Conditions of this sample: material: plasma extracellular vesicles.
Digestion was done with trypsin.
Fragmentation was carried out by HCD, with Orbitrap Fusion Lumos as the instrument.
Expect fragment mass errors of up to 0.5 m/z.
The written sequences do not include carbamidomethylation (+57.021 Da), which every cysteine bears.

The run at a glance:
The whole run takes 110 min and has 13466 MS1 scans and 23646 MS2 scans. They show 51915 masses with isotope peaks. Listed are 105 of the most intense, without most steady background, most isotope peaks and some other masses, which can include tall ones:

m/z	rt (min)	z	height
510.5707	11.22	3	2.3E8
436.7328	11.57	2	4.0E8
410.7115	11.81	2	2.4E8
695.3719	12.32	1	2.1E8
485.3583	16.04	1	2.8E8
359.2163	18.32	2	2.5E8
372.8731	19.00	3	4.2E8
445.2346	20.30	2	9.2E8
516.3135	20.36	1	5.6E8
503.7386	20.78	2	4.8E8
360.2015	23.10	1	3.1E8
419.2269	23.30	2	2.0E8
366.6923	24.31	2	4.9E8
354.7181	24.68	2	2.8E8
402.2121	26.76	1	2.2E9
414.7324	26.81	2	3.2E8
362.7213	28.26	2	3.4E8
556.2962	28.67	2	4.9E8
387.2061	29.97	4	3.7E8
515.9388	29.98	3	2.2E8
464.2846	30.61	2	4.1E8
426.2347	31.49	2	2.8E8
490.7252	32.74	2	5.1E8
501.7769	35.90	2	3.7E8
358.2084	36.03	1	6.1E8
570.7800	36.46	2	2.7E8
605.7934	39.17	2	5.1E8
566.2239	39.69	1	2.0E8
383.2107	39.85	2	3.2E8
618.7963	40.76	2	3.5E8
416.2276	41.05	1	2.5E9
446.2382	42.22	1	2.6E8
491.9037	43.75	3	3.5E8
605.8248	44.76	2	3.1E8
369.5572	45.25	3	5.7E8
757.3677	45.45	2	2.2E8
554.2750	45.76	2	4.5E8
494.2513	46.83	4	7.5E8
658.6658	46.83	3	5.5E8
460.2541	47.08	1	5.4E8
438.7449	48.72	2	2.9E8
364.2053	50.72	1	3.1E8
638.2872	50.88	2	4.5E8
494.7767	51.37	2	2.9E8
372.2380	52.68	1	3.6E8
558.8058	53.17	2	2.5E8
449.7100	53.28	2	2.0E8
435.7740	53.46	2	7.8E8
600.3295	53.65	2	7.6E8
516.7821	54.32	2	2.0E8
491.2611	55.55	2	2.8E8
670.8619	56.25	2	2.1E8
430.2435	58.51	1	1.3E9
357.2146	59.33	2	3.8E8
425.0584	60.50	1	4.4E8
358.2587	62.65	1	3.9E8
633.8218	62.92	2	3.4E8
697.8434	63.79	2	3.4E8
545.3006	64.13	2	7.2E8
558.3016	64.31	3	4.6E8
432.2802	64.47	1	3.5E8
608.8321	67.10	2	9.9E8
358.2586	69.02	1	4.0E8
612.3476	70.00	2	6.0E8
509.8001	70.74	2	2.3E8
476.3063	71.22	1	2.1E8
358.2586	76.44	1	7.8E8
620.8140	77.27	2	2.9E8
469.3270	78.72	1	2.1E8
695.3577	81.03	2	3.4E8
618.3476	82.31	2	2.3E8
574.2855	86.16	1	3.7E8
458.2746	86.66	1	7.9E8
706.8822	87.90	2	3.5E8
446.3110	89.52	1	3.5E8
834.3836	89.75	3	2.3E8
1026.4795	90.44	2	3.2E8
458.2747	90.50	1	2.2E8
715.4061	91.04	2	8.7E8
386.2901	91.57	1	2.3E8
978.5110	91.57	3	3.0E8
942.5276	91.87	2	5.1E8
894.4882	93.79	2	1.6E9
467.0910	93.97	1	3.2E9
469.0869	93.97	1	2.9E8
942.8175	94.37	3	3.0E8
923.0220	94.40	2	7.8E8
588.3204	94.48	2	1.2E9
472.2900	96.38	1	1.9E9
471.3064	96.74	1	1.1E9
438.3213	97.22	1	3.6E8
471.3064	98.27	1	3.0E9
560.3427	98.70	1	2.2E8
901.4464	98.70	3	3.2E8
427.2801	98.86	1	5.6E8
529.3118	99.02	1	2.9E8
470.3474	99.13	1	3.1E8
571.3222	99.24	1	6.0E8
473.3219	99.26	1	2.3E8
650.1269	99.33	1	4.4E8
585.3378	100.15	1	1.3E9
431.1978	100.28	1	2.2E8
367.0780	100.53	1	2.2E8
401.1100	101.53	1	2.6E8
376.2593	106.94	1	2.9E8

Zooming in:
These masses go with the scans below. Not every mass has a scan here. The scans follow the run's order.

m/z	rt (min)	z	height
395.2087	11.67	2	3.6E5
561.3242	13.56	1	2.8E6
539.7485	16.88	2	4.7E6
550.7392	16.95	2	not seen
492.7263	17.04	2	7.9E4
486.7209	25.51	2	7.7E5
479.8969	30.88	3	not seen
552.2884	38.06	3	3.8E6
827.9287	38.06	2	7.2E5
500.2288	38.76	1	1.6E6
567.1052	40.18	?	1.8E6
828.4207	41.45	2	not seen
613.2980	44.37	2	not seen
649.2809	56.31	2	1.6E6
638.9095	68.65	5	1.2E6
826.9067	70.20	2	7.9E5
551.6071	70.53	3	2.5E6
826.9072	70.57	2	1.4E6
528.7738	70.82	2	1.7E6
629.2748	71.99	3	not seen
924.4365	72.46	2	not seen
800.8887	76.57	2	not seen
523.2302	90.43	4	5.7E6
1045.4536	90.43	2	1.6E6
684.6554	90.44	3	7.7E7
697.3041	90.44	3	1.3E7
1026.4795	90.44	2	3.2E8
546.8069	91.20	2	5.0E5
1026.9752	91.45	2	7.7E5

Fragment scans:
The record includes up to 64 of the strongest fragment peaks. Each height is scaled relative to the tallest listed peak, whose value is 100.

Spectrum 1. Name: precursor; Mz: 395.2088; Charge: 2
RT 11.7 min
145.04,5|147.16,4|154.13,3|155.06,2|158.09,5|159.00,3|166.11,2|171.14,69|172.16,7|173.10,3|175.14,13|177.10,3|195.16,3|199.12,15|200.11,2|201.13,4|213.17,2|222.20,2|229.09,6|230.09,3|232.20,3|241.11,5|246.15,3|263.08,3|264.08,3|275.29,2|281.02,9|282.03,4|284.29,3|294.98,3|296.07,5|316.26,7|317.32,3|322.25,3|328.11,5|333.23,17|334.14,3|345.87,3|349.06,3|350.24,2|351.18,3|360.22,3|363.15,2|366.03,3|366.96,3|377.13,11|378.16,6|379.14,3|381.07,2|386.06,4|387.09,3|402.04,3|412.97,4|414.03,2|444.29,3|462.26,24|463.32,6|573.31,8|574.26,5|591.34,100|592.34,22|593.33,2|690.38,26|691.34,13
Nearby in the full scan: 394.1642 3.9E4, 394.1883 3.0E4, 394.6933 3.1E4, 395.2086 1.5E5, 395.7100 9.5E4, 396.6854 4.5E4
Peptide: VVEESAR
Probability correct: 99%
Interpreted peaks:
ion	m/z
y5	591.34
a2	171.14
y6	690.38
y4	462.26
y5 M+1	592.34
y3	333.23
b2	199.12
y1	175.14
y6 M+1	691.34
y5-H2O	573.31
y4 M+1	463.32
y1-NH3	158.09
y2	246.15
y4-H2O	444.29

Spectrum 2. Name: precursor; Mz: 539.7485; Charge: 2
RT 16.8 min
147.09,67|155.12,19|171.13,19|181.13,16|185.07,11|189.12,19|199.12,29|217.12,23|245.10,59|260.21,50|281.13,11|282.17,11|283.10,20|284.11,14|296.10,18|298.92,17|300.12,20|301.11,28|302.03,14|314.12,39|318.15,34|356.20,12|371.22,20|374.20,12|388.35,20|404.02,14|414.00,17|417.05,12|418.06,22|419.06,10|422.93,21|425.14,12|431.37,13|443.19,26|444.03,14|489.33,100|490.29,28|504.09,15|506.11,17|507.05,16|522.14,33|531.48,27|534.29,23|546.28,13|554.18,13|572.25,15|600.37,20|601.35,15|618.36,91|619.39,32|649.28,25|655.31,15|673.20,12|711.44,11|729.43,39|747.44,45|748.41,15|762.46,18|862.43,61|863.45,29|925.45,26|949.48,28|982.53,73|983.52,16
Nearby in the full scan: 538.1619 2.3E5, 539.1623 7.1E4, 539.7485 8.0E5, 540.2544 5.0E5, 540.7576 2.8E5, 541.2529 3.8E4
Peptide: ESDEETQIK
Probability correct: 99%
Interpreted peaks:
ion	m/z
y4	489.33
y5	618.36
y1	147.09
y7	862.43
y4++	245.10
y2	260.21
y6	747.44
b3-H2O	314.12
y5 M+1	619.39
y7 M+1	863.45
b2-H2O	199.12
y4 M+1	490.29
y8	949.48
b4-H2O	443.19
b2	217.12
y5-H2O	600.37
y3-NH3	371.22
y3	388.35
a2	189.12
y6 M+1	748.41
b5-H2O	572.25
y6++	374.20
b6-H2O	673.20

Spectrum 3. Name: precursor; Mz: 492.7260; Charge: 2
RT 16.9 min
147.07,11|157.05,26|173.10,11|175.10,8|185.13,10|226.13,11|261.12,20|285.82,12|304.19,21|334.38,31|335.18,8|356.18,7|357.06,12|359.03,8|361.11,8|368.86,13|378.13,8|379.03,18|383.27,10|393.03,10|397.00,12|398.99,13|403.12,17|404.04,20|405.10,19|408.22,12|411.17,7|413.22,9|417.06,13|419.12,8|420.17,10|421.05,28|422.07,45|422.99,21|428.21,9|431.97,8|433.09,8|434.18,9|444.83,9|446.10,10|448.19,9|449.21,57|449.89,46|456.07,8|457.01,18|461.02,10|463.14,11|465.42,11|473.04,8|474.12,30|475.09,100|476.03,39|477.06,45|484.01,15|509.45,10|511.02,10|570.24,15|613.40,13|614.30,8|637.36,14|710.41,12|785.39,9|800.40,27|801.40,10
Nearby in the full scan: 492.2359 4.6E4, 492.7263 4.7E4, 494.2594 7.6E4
Peptide: SPM(diox)QTFNK
Probability correct: 90%
Interpreted peaks:
ion	m/z
y7++	449.21
y6	800.40
a2	157.05
y2	261.12
precursor-H2O++	484.01
y5	637.36
y3	408.22
y1	147.07
b2	185.13
y6 M+1	801.40
y4	509.45

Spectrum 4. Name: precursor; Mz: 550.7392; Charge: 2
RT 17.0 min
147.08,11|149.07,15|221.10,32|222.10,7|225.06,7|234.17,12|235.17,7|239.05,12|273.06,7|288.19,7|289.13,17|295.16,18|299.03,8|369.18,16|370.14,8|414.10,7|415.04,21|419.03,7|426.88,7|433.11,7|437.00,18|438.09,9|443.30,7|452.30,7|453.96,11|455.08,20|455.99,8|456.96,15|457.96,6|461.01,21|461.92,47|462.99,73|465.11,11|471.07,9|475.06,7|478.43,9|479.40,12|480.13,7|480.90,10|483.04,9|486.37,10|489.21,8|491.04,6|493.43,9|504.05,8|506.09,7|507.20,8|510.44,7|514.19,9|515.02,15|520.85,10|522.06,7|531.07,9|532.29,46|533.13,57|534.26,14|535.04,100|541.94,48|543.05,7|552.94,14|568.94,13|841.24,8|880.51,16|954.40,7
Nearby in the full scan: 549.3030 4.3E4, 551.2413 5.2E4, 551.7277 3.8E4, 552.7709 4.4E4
Peptide: no peptide assigned

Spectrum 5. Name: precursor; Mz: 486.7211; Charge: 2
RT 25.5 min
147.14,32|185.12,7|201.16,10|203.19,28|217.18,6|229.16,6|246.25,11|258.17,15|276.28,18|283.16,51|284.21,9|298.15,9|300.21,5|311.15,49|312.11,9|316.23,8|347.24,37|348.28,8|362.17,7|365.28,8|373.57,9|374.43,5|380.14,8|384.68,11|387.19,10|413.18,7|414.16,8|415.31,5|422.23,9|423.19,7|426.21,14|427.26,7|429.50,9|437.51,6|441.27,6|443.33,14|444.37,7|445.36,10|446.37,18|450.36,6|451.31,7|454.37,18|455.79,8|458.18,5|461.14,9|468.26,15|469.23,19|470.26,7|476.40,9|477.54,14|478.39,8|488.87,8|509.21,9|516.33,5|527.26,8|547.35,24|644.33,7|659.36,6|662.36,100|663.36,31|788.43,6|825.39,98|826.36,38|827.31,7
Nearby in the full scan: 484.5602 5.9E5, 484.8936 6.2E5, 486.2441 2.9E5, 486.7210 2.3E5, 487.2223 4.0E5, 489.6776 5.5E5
Peptide: FM(diox)DTVAEK
Probability correct: 90%
Interpreted peaks:
ion	m/z
y6	662.36
y7	825.39
a2	283.16
b2	311.15
y3	347.24
y1	147.14
y6 M+1	663.36
y5	547.35
y4	446.37
y2	276.28
y2-H2O	258.17
b3	426.21
b4-H2O	509.21
b4	527.26
y7++	413.18
y6-H2O	644.33

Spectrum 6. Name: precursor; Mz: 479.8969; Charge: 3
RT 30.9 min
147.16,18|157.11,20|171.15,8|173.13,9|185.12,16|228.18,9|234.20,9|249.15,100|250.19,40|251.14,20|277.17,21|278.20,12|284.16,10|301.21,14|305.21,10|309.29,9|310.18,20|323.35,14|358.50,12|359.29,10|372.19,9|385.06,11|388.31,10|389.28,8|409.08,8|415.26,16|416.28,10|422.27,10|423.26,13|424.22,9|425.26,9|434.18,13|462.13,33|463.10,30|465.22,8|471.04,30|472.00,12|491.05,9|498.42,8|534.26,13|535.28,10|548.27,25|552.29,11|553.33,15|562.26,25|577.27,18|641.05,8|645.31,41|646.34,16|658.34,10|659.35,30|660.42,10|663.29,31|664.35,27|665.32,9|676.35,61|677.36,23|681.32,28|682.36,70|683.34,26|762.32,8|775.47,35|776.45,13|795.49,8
Peptide: HYGGFTVQNEASK
Probability correct: 99%
Interpreted peaks:
ion	m/z
y6	676.35
b6-H2O	645.31
y7	775.47
b6	663.29
y5	548.27
b5	562.26
y6 M+1	677.36
y1	147.16
b4	415.26
b2	301.21
y7 M+1	776.45
a5	534.26
y4	434.18
y3	305.21
y7++	388.31
y2	234.20
b7	762.32

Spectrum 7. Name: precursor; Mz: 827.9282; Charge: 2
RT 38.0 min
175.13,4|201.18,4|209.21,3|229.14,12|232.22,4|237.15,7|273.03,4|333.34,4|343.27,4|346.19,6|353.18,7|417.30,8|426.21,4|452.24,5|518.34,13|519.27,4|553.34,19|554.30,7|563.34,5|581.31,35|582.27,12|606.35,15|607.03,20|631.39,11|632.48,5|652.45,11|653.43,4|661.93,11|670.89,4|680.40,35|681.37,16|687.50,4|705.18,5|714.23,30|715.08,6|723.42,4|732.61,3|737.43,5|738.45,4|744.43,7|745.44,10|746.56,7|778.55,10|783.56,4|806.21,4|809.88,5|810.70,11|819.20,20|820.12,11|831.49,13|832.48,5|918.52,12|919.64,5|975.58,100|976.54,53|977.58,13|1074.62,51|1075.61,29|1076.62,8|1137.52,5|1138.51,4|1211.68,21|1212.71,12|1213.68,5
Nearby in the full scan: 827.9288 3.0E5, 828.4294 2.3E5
Peptide: VESQHVGSSILTANGR
Probability correct: 99%
Interpreted peaks:
ion	m/z
y10	975.58
y10 M+1	976.54
y11	1074.62
b6	680.40
b5	581.31
y14++	714.23
y11 M+1	1075.61
y12	1211.68
precursor-H2O++	819.20
a5	553.34
b6 M+1	681.37
y12++	606.35
y5	518.34
y8	831.49
y9	918.52
y12 M+1	1212.71
b5 M+1	582.27
b2	229.14
a6	652.45
y6	631.39
y15++	778.55
y4	417.30
y7	744.43
y3	346.19
b11	1137.52
y9 M+1	919.64
b5-H2O	563.34
b7	737.43
y6 M+1	632.48
y8 M+1	832.48
a2	201.18
y2	232.22
y5 M+1	519.27
b4-H2O	426.21
y1	175.13
b11 M+1	1138.51

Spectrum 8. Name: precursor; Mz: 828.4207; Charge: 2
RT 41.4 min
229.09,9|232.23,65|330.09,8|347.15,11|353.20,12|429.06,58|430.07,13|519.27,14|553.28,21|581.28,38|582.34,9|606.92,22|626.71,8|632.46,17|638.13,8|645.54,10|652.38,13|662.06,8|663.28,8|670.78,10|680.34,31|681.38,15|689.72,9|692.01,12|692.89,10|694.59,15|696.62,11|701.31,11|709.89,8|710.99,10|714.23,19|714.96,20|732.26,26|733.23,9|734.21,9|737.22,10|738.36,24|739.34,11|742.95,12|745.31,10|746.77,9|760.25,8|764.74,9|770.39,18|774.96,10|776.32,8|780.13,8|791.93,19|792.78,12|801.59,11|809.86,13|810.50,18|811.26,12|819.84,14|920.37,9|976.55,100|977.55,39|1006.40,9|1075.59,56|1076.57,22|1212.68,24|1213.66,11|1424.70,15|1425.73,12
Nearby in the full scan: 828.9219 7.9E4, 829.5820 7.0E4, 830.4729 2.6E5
Relative to scan 7, this peptide measures about 0.99 Da heavier. Recurring here: scan 7's b2, b5, b6 and y2.
Peptide: VESQHVGSSILTAN(deam)GR
Probability correct: 99%
Interpreted peaks:
ion	m/z
y10	976.55
y2	232.23
y11	1075.59
y10 M+1	977.55
b5	581.28
b6	680.34
y12	1212.68
y12++	606.92
y11 M+1	1076.57
a5	553.28
y6	632.46
b6 M+1	681.38
b14	1424.70
y5	519.27
a6	652.38
b14 M+1	1425.73
y12 M+1	1213.66
y3	347.15
y7	745.31
y13++	670.78
b5 M+1	582.34
b2	229.09
y3-NH3	330.09

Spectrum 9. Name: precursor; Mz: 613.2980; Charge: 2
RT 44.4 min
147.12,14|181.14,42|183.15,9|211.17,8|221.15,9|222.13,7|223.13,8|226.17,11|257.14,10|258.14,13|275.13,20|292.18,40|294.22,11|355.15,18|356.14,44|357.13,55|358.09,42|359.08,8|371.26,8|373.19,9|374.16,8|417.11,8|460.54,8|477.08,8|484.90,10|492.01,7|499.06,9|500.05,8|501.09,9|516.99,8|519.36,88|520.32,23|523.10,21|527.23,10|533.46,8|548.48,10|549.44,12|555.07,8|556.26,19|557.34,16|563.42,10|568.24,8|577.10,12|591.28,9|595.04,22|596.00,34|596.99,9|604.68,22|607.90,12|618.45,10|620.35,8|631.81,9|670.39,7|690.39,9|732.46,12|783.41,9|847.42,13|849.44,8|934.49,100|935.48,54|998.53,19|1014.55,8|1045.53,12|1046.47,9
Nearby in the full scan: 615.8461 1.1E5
Peptide: YQSDNVPQFK
Probability correct: 99%
Interpreted peaks:
ion	m/z
y8	934.49
y4	519.36
y8 M+1	935.48
b2	292.18
y4 M+1	520.32
b2-NH3	275.13
y1	147.12
y7	847.42
y6	732.46
y9-NH3	1045.53
y2	294.22
y5	618.45
b5-NH3	591.28
b6-NH3	690.39
y9-NH3 M+1	1046.47

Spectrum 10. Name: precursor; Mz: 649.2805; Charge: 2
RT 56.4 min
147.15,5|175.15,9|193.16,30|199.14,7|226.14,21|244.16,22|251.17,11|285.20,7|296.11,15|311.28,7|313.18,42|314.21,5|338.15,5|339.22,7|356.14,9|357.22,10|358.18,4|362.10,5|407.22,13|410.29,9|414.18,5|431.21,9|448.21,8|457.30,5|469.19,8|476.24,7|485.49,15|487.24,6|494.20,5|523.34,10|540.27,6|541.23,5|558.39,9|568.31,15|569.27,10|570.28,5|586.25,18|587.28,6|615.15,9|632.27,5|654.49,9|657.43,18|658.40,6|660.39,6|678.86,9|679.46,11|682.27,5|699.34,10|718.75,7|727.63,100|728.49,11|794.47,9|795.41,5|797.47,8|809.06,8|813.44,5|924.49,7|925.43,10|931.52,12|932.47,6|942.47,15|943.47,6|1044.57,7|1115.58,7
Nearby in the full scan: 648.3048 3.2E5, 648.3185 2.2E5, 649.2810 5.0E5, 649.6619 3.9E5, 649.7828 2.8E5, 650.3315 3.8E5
Peptide: ENENVINEYSS
Probability correct: 99%
Interpreted peaks:
ion	m/z
y2	193.16
b2	244.16
b2-H2O	226.14
b5	586.25
b5-H2O	568.31
b8	942.47
b6	699.34
y8	925.43
y7-NH3	794.47
y3 or b3-NH3	356.14
y2-H2O	175.15
b4-H2O	469.19
b8-H2O	924.49
b5 M+1	587.28
b4	487.24
b8 M+1	943.47
y3-H2O	338.15
b7	813.44
b6-NH3	682.27

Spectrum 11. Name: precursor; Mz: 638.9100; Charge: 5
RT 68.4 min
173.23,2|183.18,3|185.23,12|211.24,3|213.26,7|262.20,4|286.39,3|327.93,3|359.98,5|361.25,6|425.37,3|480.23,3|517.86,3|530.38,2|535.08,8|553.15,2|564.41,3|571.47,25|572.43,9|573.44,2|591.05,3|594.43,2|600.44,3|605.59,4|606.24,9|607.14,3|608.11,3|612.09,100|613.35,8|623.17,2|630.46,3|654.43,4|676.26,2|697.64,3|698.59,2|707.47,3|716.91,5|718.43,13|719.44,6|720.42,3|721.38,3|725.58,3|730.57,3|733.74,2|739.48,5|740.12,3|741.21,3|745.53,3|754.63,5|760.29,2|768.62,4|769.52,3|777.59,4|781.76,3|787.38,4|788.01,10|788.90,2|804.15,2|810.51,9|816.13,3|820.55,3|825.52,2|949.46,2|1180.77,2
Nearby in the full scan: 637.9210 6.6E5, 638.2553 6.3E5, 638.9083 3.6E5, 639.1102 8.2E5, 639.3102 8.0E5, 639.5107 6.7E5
Peptide: VLVDHFGYTTDGKHEQDM(ox)VNGIM(ox)PIVDK
Probability correct: 90%
Interpreted peaks:
ion	m/z
y5	571.47
y6	718.43
a2	185.23
y5 M+1	572.43
b2	213.26
y6 M+1	719.44
y3	361.25
y2	262.20
b5	564.41
b21++	1180.77

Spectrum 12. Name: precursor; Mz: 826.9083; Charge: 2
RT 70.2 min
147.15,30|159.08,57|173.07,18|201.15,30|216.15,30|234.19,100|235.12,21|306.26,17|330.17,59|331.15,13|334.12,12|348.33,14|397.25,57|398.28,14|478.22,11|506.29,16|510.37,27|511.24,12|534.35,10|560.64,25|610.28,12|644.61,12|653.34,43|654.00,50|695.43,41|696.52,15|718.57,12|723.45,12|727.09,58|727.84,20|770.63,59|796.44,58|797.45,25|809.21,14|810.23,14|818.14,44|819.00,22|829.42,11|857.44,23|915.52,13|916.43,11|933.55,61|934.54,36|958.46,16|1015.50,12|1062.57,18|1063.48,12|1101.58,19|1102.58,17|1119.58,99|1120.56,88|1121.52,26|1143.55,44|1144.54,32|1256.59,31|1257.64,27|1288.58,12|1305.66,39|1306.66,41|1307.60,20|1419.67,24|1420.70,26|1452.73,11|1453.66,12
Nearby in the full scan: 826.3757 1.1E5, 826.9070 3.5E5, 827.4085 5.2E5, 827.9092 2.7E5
Peptide: LSFWGEHTGQLYSK
Probability correct: 99%
Interpreted peaks:
ion	m/z
y2	234.19
y10	1119.58
y10 M+1	1120.56
y8	933.55
b3-H2O	330.17
y13++	770.63
y7	796.44
y12++	727.09
Imm-W	159.08
y3	397.25
precursor-H2O++	818.14
b10	1143.55
y11++	653.34
y6	695.43
y11	1305.66
y8 M+1	934.54
b10 M+1	1144.54
b11	1256.59
y1	147.15
b2	201.15
y2-H2O	216.15
b11 M+1	1257.64
y4	510.37
b12 M+1	1420.70
y7 M+1	797.45
y10++	560.64
b12	1419.67
b7	857.44
y10-H2O	1101.58
a2	173.07
y9	1062.57
b8	958.46
a4	506.29
y6 M+1	696.52
b3	348.33
y3 M+1	398.28
y8-H2O	915.52
y9 M+1	1063.48
b9	1015.50
y11-NH3	1288.58
y4 M+1	511.24
y12 M+1	1453.66
a7	829.42
y12	1452.73
b4	534.35

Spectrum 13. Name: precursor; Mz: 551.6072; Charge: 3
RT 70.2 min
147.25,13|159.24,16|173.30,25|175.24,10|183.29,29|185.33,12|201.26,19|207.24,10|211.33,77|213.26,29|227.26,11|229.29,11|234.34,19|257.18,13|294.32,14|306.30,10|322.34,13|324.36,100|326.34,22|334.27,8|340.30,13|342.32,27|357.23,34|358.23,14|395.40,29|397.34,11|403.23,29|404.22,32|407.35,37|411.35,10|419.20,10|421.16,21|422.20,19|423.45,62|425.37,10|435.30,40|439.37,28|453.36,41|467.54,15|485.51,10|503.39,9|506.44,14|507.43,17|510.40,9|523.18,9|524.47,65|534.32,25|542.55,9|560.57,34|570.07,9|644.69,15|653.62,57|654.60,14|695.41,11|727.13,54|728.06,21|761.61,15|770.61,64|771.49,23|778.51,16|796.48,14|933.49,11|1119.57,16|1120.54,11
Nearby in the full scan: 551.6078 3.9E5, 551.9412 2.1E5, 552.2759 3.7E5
Same neutral mass as scan 12, in a different charge state and at about the same time. Recurring here: that scan's y6, y7, y8, y10, y10++, y11++, y12++ and y13++.
Peptide: LSFWGEHTGQLYSK
Probability correct: 99%
Interpreted peaks:
ion	m/z
y13++	770.61
y11++	653.62
y12++	727.13
y10++	560.57
b4	534.32
y2	234.34
b2	201.26
y10	1119.57
Imm-W	159.24
y8++	467.54
y7	796.48
y1	147.25
y3	397.34
y10 M+1	1120.54
y8	933.49
y6	695.41
y4	510.40

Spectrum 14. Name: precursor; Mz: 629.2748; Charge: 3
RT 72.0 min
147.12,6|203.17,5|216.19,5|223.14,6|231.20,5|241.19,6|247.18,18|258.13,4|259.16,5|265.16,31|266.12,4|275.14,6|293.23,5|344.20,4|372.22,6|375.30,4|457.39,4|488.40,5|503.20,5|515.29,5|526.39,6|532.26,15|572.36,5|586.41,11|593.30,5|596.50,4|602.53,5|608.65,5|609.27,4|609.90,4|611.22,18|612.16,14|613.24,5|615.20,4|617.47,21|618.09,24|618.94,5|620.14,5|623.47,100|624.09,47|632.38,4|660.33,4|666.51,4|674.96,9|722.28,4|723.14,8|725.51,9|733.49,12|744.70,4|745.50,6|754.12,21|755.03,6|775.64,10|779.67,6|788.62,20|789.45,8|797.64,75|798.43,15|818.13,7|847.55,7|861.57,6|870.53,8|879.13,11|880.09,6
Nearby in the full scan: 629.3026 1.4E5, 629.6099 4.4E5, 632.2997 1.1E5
Peptide: EYSGTIASEANTYLNSK with a calcium ion in place of two protons (+37.947 Da); the site is not settled
Probability correct: 90%
Interpreted peaks:
ion	m/z
precursor-H2O+++	623.47
y15++	797.64
y5	624.09
a2	265.16
y11++	618.09
y14++	754.12
y15-H2O++	788.62
y16++	879.13
y12++	674.96
y6 or y13++	725.51
b16++	870.53
b2-H2O	275.14
y1	147.12
b2	293.23
b7	722.28

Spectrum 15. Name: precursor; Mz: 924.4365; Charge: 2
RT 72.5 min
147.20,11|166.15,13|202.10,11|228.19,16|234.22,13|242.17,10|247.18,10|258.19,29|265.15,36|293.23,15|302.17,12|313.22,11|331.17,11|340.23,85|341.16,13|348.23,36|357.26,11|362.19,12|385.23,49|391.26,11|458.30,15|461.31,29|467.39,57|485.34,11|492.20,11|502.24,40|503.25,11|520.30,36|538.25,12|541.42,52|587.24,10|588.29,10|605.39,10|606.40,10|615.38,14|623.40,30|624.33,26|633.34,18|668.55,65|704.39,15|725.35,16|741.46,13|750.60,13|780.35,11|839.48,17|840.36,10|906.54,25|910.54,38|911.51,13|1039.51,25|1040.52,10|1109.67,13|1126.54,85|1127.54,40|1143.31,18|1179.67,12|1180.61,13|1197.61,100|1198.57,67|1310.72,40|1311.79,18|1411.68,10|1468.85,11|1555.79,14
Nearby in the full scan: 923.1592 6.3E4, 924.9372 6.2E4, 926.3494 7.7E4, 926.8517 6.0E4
Against scan 14, this peptide measures about 37.94 Da lighter. Shared peaks include that scan's b2, y1 and y5.
Peptide: EYSGTIASEANTYLNSK
Probability correct: 99%
Interpreted peaks:
ion	m/z
y11	1197.61
y10	1126.54
y11 M+1	1198.57
y10 M+1	1127.54
y12	1310.72
y8	910.54
y9++ or b5-H2O	520.30
a2	265.15
y3	348.23
a6	623.40
y4	461.31
y5	624.33
y9	1039.51
b6-H2O	633.34
y12 M+1	1311.79
y7	839.48
y6	725.35
b7-H2O	704.39
b2	293.23
y15	1555.79
y8 M+1	911.51
y2	234.22
y11-NH3	1180.61
y11-H2O	1179.67
b3-H2O	362.19
b5	538.25
y14	1468.85
y1	147.20
y3-NH3	331.17
y5-H2O	606.40
y13	1411.68
y7 M+1	840.36
y9 M+1	1040.52

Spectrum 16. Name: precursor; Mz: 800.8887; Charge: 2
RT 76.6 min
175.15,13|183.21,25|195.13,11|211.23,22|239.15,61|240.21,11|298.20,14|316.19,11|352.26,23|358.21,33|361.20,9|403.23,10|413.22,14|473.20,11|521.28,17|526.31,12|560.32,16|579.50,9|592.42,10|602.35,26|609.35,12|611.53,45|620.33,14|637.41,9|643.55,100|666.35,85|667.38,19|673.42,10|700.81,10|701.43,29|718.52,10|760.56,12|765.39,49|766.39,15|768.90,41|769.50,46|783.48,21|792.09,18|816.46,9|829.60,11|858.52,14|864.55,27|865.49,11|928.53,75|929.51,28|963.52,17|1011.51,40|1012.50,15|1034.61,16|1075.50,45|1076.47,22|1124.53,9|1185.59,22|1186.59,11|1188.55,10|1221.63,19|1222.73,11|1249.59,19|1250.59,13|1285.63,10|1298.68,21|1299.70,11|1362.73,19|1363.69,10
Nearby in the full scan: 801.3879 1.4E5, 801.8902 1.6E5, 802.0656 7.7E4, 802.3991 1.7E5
Peptide: ISDPLM(ox)YVGTM(ox)SVR
Probability correct: 99%
Interpreted peaks:
ion	m/z
y11++	643.55
y6	666.35
y8	928.53
y7	765.39
y9	1075.50
y8 M+1	929.51
b2-H2O	183.21
y9 M+1	1076.47
y6 M+1	667.38
precursor-H2O++	792.09
y7 M+1	766.39
b3-H2O	298.20
b4	413.22
y1	175.15
y5	609.35
b5	526.31
b3	316.19
y11	1285.63
y12++	700.81
b6	673.42
y10	1188.55
y3	361.20

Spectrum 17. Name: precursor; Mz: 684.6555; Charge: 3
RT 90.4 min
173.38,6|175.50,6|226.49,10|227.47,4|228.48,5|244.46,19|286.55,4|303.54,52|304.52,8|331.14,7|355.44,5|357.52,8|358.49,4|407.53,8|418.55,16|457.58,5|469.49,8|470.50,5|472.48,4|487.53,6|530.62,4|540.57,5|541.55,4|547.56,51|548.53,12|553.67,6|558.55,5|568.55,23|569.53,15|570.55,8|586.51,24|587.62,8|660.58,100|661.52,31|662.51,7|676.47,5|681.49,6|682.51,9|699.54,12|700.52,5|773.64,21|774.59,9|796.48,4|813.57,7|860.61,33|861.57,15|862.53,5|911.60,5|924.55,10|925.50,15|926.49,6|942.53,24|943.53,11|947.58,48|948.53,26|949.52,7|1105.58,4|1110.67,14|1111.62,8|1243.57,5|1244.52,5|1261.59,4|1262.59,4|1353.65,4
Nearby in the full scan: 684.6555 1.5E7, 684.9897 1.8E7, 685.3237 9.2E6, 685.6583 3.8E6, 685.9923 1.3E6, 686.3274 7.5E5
Compared with scan 10, the neutral mass is about 754.40 Da heavier. The peaks in common include scan 10's b4, b5, b6, b7 and b8. Shifted by that mass: that scan's y2 to 947.58 (y8 here).
Peptide: ENENVINEYSSILEDQR
Probability correct: 99%
Interpreted peaks:
ion	m/z
y5	660.58
y2	303.54
y4	547.56
y8	947.58
y7	860.61
y5 M+1	661.52
y8 M+1	948.53
b5	586.51
b8	942.53
b5-H2O	568.55
y6	773.64
b2 or b4++	244.46
y3	418.55
y7 M+1	861.57
y9	1110.67
y4 M+1	548.53
b6	699.54
b8 M+1	943.53
b8-H2O	924.55
y6 M+1	774.59
b6-NH3	682.51
b4-H2O	469.49
b7++	407.53
b5 M+1	587.62
y9 M+1	1111.62
b7	813.57
b9++	553.67
y1	175.50
b6-H2O	681.49
b4	487.53
b6 M+1	700.52
b3-H2O	355.44
b7-NH3	796.48
b9	1105.58
y11	1353.65

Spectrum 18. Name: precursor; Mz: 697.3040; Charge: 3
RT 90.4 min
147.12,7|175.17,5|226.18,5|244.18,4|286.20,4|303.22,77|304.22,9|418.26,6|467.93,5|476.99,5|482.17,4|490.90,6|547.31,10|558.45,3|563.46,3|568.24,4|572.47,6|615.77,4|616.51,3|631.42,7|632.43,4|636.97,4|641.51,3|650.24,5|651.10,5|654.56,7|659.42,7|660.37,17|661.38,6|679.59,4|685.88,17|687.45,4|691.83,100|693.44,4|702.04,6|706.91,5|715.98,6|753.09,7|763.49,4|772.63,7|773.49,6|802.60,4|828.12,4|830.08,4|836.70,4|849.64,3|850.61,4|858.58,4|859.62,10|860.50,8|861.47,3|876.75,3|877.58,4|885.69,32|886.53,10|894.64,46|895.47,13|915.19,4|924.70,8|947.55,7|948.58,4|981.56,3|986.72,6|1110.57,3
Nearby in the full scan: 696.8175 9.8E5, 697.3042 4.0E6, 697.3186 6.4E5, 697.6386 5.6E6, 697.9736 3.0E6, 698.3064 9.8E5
Relative to scan 17, this peptide measures about 37.95 Da heavier. Recurring here: that scan's y1, y2, y3, y4, y5, y7, y8 and y9.
Peptide: ENENVINEYSSILEDQR with a calcium ion in place of two protons (+37.947 Da) (unlocalised)
Probability correct: 90%
Interpreted peaks:
ion	m/z
y2	303.22
b15++	894.64
b15-H2O++	885.69
y5	660.37
y14++	859.62
y4	547.31
y7	860.50
y8	947.55
b11++	659.42
y3	418.26
b12++	715.98
y5 M+1	661.38
y1	175.17
b2-H2O	226.18
b2	244.18
y8 M+1	948.58
y13++	802.60
y2-NH3	286.20
b10++	615.77
b5-H2O	568.24
y7 M+1	861.47
y9	1110.57

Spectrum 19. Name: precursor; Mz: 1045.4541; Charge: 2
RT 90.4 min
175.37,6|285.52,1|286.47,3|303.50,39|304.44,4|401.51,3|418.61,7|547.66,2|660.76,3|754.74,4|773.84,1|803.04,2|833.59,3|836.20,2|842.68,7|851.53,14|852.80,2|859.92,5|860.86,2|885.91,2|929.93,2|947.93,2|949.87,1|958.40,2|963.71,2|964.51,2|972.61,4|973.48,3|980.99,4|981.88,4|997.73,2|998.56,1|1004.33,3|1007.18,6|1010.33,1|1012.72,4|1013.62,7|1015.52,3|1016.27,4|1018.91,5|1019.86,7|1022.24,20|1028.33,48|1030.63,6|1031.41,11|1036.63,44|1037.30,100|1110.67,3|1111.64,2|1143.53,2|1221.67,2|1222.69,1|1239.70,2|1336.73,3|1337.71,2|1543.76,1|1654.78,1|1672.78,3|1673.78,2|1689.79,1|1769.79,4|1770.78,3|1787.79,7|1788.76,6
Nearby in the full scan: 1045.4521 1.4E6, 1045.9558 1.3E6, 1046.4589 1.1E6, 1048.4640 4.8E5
The same neutral mass as scan 18, in a different charge state and at about the same time. A modification may sit on another residue here, which would move the fragments between the two sites. The peaks in common include scan 18's y1, y2, y3, y5 and y9.
Peptide: ENENVINEYSSILEDQR plus a calcium ion in place of two protons (+37.947 Da), site not determined
Probability correct: 90%
Interpreted peaks:
ion	m/z
precursor-H2O++	1036.63
y2	303.50
b7	851.53
y3	418.61
b15	1787.79
y7-H2O	842.68
y1	175.37
b15 M+1	1788.76
b15-H2O	1769.79
y9	1110.67
y3-NH3	401.51
y11-NH3	1336.73
b14	1672.78
y2-NH3	286.47
y5	660.76
b7-H2O	833.59
y10-H2O	1221.67
y11-NH3 M+1	1337.71
y9 M+1	1111.64
b14 M+1	1673.78

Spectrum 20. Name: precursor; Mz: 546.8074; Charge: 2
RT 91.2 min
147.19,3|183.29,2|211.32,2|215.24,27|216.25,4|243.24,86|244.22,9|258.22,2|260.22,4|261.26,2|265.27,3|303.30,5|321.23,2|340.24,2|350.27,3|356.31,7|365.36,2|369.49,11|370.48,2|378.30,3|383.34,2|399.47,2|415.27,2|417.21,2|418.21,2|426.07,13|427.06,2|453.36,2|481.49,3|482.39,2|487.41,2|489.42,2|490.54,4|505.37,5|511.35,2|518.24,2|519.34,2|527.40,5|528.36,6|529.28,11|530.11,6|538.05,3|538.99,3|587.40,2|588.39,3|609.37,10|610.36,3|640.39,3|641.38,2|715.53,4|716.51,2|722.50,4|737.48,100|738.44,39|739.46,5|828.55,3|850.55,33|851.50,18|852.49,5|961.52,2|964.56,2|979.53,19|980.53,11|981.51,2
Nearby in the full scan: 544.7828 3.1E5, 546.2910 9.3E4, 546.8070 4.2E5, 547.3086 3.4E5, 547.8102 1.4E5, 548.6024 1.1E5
Peptide: not identified

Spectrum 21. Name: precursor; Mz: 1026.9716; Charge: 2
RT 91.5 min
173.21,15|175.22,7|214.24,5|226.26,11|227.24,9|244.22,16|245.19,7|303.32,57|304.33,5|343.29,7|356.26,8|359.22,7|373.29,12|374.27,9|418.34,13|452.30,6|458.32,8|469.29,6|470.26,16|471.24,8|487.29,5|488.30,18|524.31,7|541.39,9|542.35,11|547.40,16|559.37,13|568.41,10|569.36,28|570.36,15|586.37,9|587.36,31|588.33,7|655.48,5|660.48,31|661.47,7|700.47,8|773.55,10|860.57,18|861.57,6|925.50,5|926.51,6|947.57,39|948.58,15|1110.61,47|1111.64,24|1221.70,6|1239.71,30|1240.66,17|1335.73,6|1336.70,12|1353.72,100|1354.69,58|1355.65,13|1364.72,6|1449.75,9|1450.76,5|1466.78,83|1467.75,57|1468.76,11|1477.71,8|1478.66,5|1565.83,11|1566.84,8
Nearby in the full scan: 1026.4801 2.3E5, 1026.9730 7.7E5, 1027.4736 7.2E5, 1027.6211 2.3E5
Compared with scan 17, the neutral mass is about 0.98 Da heavier. Recurring here: that scan's y3, y4, y5, y6, y7, y8, y9 and y11.
Peptide: EN(deam)ENVINEYSSILEDQR
Probability correct: 50%
Could also be: ENEN(deam)VINEYSSILEDQR - 40%
Interpreted peaks, taking the likeliest candidate:
ion	m/z
y11	1353.72
y12	1466.78
y11 M+1	1354.69
y12 M+1	1467.75
y2	303.32
y9	1110.61
y8	947.57
b5	587.36
y5	660.48
y10	1239.71
b5-H2O	569.36
y9 M+1	1111.64
b4	488.30
y7	860.57
y10 M+1	1240.66
b4-H2O	470.26
y4	547.40
y8 M+1	948.58
y3	418.34
a5	559.37
y11-NH3	1336.70
y13	1565.83
y6	773.55
y12-NH3	1449.75
b3	374.27
y13 M+1	1566.84
b6	700.47
b3-H2O	356.26
b2	245.19
y1	175.22
b5 M+1	588.33
y5 M+1	661.47
y7 M+1	861.57
y10-H2O	1221.70
y11-H2O	1335.73
b8-NH3	926.51
y12-NH3 M+1	1450.76
b8-H2O	925.50

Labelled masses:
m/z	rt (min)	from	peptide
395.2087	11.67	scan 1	VVEESAR
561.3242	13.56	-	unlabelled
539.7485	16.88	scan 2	ESDEETQIK
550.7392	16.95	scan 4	unlabelled
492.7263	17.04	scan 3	SPM(diox)QTFNK
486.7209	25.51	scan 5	FM(diox)DTVAEK
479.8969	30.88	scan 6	HYGGFTVQNEASK
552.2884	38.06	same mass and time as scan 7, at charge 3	VESQHVGSSILTANGR
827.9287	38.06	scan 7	VESQHVGSSILTANGR
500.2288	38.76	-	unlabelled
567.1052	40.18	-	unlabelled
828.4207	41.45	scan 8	VESQHVGSSILTAN(deam)GR
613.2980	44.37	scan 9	YQSDNVPQFK
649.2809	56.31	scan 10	ENENVINEYSS
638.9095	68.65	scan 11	VLVDHFGYTTDGKHEQDM(ox)VNGIM(ox)PIVDK
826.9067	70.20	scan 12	LSFWGEHTGQLYSK
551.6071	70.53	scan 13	LSFWGEHTGQLYSK
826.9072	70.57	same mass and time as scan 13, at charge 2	LSFWGEHTGQLYSK
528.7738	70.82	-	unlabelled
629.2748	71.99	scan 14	EYSGTIASEANTYLNSK with a calcium ion in place of two protons (+37.947 Da) (unlocalised)
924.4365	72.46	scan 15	EYSGTIASEANTYLNSK
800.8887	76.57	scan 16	ISDPLM(ox)YVGTM(ox)SVR
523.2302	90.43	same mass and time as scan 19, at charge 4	ENENVINEYSSILEDQR and a calcium ion in place of two protons (+37.947 Da), position not fixed by the fragments
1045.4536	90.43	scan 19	ENENVINEYSSILEDQR with a calcium ion in place of two protons (+37.947 Da); the site is not settled
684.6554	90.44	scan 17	ENENVINEYSSILEDQR
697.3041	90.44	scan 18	ENENVINEYSSILEDQR and a calcium ion in place of two protons (+37.947 Da), position not fixed by the fragments
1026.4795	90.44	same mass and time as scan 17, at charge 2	ENENVINEYSSILEDQR
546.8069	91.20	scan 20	unlabelled
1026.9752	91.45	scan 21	EN(deam)ENVINEYSSILEDQR (site uncertain)